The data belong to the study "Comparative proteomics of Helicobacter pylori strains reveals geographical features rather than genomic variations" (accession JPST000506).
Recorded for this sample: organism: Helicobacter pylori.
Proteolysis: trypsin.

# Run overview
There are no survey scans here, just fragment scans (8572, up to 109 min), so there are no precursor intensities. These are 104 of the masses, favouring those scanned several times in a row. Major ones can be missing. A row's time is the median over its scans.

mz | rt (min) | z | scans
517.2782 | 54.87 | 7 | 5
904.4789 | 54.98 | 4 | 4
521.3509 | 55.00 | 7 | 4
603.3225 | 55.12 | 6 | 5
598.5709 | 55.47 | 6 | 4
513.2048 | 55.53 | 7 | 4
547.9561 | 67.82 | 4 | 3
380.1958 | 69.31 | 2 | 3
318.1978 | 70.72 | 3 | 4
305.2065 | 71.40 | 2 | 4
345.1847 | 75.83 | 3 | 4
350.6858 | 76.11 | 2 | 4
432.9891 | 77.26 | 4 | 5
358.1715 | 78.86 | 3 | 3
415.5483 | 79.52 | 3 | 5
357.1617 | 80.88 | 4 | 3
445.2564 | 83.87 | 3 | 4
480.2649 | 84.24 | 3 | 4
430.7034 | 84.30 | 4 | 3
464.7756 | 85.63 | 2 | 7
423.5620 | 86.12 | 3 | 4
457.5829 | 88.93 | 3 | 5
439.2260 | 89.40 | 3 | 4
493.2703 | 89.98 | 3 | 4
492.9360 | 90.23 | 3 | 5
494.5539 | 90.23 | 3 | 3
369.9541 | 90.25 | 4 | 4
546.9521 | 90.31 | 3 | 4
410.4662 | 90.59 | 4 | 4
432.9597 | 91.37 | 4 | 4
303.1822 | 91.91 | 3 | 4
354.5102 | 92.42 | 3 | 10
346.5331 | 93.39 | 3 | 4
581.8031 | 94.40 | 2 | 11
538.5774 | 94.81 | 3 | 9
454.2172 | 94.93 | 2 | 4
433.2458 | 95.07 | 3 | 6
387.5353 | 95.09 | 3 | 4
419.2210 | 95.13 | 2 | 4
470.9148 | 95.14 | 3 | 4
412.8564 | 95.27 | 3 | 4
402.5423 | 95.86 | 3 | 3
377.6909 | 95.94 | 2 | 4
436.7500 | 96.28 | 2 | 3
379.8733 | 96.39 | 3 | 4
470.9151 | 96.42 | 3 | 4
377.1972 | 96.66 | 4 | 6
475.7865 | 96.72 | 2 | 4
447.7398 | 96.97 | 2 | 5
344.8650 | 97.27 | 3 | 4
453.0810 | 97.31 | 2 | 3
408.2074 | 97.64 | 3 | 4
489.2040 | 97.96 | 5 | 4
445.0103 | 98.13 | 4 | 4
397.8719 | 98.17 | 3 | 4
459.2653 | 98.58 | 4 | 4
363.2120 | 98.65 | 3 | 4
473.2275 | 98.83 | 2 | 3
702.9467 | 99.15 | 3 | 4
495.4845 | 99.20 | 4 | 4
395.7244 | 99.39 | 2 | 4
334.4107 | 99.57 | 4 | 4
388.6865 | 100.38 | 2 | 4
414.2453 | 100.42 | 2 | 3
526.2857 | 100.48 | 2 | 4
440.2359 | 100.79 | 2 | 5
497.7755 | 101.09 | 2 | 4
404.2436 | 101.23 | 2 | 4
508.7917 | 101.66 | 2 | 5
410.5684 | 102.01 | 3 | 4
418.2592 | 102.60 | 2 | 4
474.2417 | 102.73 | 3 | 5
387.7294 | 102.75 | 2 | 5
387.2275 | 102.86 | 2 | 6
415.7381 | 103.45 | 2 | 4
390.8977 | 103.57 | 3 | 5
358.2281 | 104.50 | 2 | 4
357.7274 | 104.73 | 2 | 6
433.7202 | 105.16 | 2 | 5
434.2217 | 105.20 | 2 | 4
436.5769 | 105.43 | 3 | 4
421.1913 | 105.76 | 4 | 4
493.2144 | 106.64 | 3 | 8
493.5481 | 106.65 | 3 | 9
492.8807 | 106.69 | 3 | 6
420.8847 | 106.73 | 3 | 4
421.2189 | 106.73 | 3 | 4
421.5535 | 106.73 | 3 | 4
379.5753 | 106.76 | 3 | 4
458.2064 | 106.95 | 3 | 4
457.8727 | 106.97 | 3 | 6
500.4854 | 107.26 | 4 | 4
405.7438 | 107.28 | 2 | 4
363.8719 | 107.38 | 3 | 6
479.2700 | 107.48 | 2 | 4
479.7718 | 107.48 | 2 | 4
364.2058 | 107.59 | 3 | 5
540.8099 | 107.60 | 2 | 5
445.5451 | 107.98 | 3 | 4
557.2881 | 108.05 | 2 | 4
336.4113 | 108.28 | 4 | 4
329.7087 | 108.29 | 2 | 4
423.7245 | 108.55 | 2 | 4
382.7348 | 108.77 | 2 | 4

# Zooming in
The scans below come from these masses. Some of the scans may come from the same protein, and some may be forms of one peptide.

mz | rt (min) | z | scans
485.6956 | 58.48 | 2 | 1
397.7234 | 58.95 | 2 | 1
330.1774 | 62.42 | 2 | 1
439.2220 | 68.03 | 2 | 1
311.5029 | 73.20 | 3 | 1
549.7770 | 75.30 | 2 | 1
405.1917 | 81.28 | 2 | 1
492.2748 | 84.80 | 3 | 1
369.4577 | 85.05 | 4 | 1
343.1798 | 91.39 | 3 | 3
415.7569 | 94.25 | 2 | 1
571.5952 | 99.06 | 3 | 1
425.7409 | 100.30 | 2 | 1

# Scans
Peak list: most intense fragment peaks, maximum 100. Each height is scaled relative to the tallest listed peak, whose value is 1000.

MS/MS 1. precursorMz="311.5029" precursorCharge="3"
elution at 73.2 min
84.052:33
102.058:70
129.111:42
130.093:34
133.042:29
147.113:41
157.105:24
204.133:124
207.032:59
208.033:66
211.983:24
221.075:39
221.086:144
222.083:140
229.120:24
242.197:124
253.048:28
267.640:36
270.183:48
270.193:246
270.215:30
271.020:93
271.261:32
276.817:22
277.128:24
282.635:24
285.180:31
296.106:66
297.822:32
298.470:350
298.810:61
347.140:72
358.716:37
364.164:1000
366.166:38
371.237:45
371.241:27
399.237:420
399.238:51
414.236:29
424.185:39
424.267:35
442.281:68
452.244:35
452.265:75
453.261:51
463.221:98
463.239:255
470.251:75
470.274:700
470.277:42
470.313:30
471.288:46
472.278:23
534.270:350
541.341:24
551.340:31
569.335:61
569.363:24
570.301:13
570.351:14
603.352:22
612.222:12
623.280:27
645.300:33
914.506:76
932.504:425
Candidate peptides:
1. RIEAVC(cam)GK [99%]
Protein: Alanine--tRNA ligase (alaS, Q9ZJY5)
Peak annotations:
147.113 y1
204.133 y2
364.164 y3
463.239 y4
534.270 y5
267.640 y5++
270.193 b2
399.237 b3
470.274 b4
569.335 b5
347.140 y3-NH3
645.300 y6-H2O
452.265 b4-H2O
551.340 b5-H2O
129.111 a1
242.197 a2
371.241 a3
442.281 a4
932.504 prec
133.042 imm C(cam)

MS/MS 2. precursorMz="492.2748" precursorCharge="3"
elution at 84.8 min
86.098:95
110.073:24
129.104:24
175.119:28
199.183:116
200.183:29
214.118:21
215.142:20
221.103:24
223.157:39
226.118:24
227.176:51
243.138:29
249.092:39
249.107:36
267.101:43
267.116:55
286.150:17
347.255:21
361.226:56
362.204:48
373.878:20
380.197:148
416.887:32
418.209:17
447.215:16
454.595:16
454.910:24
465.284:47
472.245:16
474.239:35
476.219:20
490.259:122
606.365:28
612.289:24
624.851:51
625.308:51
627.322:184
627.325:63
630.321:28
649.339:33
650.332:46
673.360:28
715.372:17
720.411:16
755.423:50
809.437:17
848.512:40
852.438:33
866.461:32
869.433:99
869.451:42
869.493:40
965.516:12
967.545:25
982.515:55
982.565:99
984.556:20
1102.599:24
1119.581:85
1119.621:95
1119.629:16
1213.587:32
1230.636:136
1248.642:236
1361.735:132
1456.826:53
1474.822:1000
Candidate peptides:
1. IIEHINKHESVR [99%]
Protein: a variant or close relative of Peptidoglycan deacetylase (pgdA, O25080)
Peak annotations:
175.119 y1
361.226 y3
490.259 y4
627.322 y5
755.423 y6
869.451 y7
1119.621 y9
1248.642 y10
416.887 y10+++
1361.735 y11
227.176 b2
606.365 b5
720.411 b6
848.512 b7
472.245 y4-H2O
852.438 y7-NH3
965.516 y8-NH3
1230.636 y10-H2O
967.545 b8-H2O
199.183 a2
1474.822 prec
380.197 int IEH
86.098 imm L/I
110.073 imm H

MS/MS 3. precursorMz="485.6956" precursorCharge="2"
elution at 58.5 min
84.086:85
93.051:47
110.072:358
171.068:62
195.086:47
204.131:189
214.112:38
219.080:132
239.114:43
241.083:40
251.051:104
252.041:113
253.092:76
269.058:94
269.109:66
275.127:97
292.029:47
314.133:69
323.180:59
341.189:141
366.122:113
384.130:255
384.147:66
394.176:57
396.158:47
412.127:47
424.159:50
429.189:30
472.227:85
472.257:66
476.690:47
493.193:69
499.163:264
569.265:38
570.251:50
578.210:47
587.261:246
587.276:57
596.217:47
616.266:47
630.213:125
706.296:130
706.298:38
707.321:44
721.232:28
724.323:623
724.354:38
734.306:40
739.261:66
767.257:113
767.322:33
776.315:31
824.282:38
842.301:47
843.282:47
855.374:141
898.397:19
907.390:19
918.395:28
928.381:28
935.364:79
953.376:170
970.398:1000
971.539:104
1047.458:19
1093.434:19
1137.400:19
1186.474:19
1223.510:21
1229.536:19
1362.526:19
Candidate peptides:
1. DMHDMHGK [99%]
Protein: a variant or close relative of Catalase (katA, Q9ZKX5)
Peak annotations:
204.131 y2
341.189 y3
472.227 y4
587.261 y5
724.323 y6
855.374 y7
384.130 b3
499.163 b4
630.213 b5
767.257 b6
824.282 b7
706.298 y6-H2O
366.122 b3-H2O
241.083 b4-H2O++
219.080 a2
739.261 a6
476.690 prec-H2O++
195.086 int HG
253.092 int HD
269.109 int MH
110.072 imm H

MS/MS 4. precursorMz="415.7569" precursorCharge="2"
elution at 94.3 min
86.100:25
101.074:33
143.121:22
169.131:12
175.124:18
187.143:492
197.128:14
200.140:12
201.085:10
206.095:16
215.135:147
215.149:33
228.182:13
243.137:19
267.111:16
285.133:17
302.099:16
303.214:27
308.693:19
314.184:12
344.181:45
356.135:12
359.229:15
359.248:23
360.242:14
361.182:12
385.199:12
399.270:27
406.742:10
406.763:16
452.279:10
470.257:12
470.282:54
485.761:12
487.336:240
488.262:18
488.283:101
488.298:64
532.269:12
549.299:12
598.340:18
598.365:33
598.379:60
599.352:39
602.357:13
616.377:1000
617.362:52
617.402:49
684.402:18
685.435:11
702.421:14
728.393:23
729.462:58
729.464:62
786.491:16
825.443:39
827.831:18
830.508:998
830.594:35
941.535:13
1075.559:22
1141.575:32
Candidate peptides:
1. TLEALRK [99%]
Protein: Chaperone protein ClpB (HGK51_01360, A0ABD7CAX2)
Peak annotations:
303.214 y2
487.336 y4
616.377 y5
308.693 y5++
729.462 y6
344.181 b3
684.402 b6
399.270 y3-NH3
598.365 y5-H2O
599.352 y5-NH3
197.128 b2-H2O
187.143 a2
830.508 prec
201.085 int EA

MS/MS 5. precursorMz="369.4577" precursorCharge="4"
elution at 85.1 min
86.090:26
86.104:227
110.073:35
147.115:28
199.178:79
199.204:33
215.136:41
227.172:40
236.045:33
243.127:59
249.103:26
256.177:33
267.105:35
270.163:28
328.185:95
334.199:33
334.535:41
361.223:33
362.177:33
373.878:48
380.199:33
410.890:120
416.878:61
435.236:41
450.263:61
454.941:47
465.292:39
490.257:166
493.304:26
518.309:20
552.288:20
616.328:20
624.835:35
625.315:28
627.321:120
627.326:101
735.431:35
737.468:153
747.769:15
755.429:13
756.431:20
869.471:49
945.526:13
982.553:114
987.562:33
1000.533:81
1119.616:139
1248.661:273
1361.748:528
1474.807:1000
The same neutral mass as scan 2, at another charge and at about the same time. Recurring here: that scan's y3, y4, y5, y6, y7, y9, y10 and y11.
Candidate peptides:
1. IIEHINKHESVR [99%]
Protein: a variant or close relative of Peptidoglycan deacetylase (pgdA, O25080)
Peak annotations:
361.223 y3
490.257 y4
627.321 y5
755.429 y6
869.471 y7
435.236 y7++
982.553 y8
328.185 y8+++
1119.616 y9
373.878 y9+++
1248.661 y10
624.835 y10++
1361.748 y11
227.172 b2
616.328 y10-NH3++
199.178 a2
380.199 int IEH
110.073 imm H

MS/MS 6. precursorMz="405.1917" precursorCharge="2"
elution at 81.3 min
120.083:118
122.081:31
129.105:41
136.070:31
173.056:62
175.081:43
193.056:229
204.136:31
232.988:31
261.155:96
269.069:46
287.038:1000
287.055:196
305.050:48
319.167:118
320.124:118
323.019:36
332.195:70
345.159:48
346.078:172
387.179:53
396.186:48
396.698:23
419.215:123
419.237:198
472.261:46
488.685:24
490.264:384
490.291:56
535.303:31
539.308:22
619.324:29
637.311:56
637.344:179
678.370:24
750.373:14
Candidate peptides:
1. GDFASAGGK [99%]
Protein: a variant or close relative of Alanine--tRNA ligase (alaS, Q9ZJY5)
Peak annotations:
204.136 y2
261.155 y3
332.195 y4
490.264 y6
319.167 y7++
173.056 b2
320.124 b3
619.324 y7-H2O
396.186 prec-H2O++
120.083 imm F

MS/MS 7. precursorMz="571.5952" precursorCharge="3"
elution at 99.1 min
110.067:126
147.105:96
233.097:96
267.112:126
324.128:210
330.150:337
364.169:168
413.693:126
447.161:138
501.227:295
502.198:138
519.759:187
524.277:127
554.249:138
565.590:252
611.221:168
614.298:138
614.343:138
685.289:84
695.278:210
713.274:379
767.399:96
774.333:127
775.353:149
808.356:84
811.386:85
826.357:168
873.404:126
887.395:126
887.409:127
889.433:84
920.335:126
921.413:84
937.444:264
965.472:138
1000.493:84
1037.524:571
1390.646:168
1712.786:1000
Candidate peptides:
1. (cam)-EHHDHIIC(cam)LHC(cam)GK [45%]
2. EH(cam)HDHIIC(cam)LHC(cam)GK [15%]
3. E(cam)HHDHIIC(cam)LHC(cam)GK [5%]
Protein: Ferric uptake regulation protein (fur, O25671), if the peptide is right
Peak annotations, assuming the first:
364.169 y3
501.227 y4
614.298 y5
774.333 y6
887.409 y7
1000.493 y8
324.128 b2
713.274 b5
826.357 b6
695.278 b5-H2O
808.356 b6-H2O
921.413 b7-H2O
565.590 prec-H2O+++

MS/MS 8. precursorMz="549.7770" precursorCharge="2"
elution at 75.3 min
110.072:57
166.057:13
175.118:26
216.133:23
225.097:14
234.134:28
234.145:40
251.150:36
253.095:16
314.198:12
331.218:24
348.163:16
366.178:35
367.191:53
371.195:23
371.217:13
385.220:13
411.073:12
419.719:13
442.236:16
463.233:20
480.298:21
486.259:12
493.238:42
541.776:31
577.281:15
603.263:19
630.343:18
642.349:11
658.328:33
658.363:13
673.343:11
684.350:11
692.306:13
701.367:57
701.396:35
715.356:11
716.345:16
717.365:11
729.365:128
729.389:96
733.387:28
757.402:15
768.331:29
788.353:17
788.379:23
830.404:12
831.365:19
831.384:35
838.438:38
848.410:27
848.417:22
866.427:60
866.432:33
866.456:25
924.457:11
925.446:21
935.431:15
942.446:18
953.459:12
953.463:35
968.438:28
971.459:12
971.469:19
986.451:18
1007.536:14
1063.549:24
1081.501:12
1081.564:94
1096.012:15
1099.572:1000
Candidate peptides:
1. IHDLC(cam)ERR [99%]
Protein: Ni/Fe hydrogenase (BIZ48_03020, A0A1Q9J9Y9)
Peak annotations:
175.118 y1
331.218 y2
733.387 y5
367.191 y5++
848.410 y6
493.238 y7++
251.150 b2
366.178 b3
768.331 b6
314.198 y2-NH3
603.263 y4-NH3
715.356 y5-H2O
716.345 y5-NH3
830.404 y6-H2O
831.384 y6-NH3
968.438 y7-NH3
348.163 b3-H2O
110.072 imm H

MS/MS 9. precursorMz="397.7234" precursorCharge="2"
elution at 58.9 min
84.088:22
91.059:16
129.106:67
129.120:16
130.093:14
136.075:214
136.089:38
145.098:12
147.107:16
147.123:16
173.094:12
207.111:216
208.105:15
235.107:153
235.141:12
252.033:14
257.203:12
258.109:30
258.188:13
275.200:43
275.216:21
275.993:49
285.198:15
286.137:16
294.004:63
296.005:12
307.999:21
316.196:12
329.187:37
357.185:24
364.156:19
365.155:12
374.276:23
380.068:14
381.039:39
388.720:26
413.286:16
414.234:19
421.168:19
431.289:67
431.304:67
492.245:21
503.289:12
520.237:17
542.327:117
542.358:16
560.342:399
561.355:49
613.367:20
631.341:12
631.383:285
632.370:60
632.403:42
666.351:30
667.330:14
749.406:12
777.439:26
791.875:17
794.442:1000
Candidate peptides:
1. YAEGVKK [95%]
Protein: Catalase (katA, Q9ZKX5)
Peak annotations:
374.276 y3
431.304 y4
560.342 y5
631.383 y6
316.196 y6++
235.107 b2
364.156 b3
421.168 b4
520.237 b5
413.286 y4-H2O
542.327 y5-H2O
613.367 y6-H2O
207.111 a2
492.245 a5
388.720 prec-H2O++
794.442 prec
258.109 int AEG
414.234 int EGVK
136.075 imm Y

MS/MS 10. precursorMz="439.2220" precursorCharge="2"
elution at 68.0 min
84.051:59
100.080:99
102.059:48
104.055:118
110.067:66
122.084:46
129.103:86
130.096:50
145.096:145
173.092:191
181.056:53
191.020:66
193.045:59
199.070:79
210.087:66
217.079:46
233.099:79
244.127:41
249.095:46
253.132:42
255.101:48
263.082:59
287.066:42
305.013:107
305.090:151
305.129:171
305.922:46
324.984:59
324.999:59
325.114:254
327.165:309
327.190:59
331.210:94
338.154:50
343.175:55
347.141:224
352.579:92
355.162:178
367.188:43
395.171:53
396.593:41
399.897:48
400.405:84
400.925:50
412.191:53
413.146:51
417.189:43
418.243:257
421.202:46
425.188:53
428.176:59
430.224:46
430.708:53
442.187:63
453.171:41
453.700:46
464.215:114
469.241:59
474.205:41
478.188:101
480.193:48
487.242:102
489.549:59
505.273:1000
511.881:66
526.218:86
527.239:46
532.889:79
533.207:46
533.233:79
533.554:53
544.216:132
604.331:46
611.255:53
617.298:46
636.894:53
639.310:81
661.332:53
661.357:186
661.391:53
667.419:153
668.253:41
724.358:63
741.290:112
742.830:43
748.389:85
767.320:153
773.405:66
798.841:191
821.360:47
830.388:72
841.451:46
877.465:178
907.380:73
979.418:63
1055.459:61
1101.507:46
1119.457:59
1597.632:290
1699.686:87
Candidate peptides:
1. ESGVSSGVR [99%]
Protein: Alanine--tRNA ligase (alaS, Q9ZJY5)
Peak annotations:
331.210 y3
418.243 y4
505.273 y5
604.331 y6
661.357 y7
748.389 y8
217.079 b2
199.070 b2-H2O
355.162 b4-H2O
442.187 b5-H2O
430.224 prec-H2O++
430.708 prec-NH3++
244.127 int SGV

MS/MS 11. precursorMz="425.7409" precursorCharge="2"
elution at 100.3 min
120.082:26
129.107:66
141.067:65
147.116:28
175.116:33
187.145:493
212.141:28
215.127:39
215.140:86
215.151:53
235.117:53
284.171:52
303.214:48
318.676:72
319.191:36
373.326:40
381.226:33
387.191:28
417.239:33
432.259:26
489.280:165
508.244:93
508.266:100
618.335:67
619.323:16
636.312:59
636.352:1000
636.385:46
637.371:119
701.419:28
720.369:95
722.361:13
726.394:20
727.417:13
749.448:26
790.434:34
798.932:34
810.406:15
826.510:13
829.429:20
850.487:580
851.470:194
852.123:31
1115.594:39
Candidate peptides:
1. TIFGERK [98%]
Protein: MCE family protein (F7218_03135, A0A7K1P076)
Peak annotations:
303.214 y2
432.259 y3
489.280 y4
636.352 y5
318.676 y5++
215.140 b2
618.335 y5-H2O
619.323 y5-NH3
187.145 a2
850.487 prec
120.082 imm F

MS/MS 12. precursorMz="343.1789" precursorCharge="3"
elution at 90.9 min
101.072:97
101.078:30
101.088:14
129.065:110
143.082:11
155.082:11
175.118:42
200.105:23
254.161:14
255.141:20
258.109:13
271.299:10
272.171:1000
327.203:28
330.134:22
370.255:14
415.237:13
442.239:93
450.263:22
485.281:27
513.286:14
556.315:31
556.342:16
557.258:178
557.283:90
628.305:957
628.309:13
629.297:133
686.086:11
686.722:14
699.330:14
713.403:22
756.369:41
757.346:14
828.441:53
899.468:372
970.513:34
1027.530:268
Candidate peptides:
1. GAADAVRDPR [98%]
Protein: a variant or close relative of Catalase (katA, Q9ZKX5)
Peak annotations:
175.118 y1
272.171 y2
713.403 y6
828.441 y7
899.468 y8
970.513 y9
129.065 b2
200.105 b3
756.369 b8
254.161 y2-H2O
255.141 y2-NH3
101.072 a2
1027.530 prec
143.082 int AA
258.109 int AAD
442.239 int DAVR

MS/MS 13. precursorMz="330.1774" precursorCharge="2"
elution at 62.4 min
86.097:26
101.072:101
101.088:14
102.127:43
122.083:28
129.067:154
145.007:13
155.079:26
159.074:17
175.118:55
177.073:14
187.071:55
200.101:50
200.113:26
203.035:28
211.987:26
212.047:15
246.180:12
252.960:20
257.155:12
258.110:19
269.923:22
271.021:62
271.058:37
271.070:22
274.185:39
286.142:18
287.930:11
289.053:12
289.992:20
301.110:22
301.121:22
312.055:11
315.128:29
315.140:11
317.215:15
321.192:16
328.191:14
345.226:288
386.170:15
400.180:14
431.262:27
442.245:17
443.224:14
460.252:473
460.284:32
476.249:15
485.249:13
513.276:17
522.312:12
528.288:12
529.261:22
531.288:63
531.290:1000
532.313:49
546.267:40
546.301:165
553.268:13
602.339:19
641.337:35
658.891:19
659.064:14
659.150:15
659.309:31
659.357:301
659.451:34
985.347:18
Against scan 12, the neutral mass is about 368.17 Da lighter. The peaks in common include scan 12's b2, b3 and y1. Moved by the same mass: scan 12's y6 to 345.226 (y3 here), y8 to 531.288 (y5 here).
Candidate peptides:
1. GAADAVR [98%]
Protein: a variant or close relative of Catalase (katA, Q9ZKX5)
Peak annotations:
175.118 y1
274.185 y2
345.226 y3
460.252 y4
531.288 y5
129.067 b2
200.101 b3
315.128 b4
386.170 b5
328.191 y3-NH3
442.245 y4-H2O
443.224 y4-NH3
513.276 y5-H2O
101.072 a2
258.110 int AAD
286.142 int DAV

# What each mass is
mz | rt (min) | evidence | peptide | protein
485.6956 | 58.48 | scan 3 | DMHDMHGK | a variant or close relative of katA
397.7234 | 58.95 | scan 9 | YAEGVKK | katA
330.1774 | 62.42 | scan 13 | GAADAVR | a variant or close relative of katA
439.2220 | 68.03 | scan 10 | ESGVSSGVR | alaS
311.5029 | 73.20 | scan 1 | RIEAVC(cam)GK | alaS
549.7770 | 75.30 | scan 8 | IHDLC(cam)ERR | Ni/Fe hydrogenase (A0A1Q9J9Y9)
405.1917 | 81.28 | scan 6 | GDFASAGGK | a variant or close relative of alaS
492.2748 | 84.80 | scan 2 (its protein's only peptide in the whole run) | IIEHINKHESVR | a variant or close relative of pgdA (rests on one peptide)
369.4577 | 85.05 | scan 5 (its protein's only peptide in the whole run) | IIEHINKHESVR | a variant or close relative of pgdA (rests on one peptide)
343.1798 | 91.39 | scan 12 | GAADAVRDPR | a variant or close relative of katA
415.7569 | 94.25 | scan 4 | TLEALRK | Chaperone protein ClpB (A0ABD7CAX2)
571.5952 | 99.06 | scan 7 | (cam)-EHHDHIIC(cam)LHC(cam)GK (only a guess) | fur, if the peptide is right
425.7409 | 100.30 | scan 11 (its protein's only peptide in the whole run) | TIFGERK | MCE family protein (A0A7K1P076) (rests on one peptide)

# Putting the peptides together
- Scans 1, 6 and 10: 3 peptides of Alanine--tRNA ligase (alaS, Q9ZJY5) or of its close relatives.
- Scans 3, 9, 12 and 13: 4 peptides of Catalase (katA, Q9ZKX5) or of its close relatives.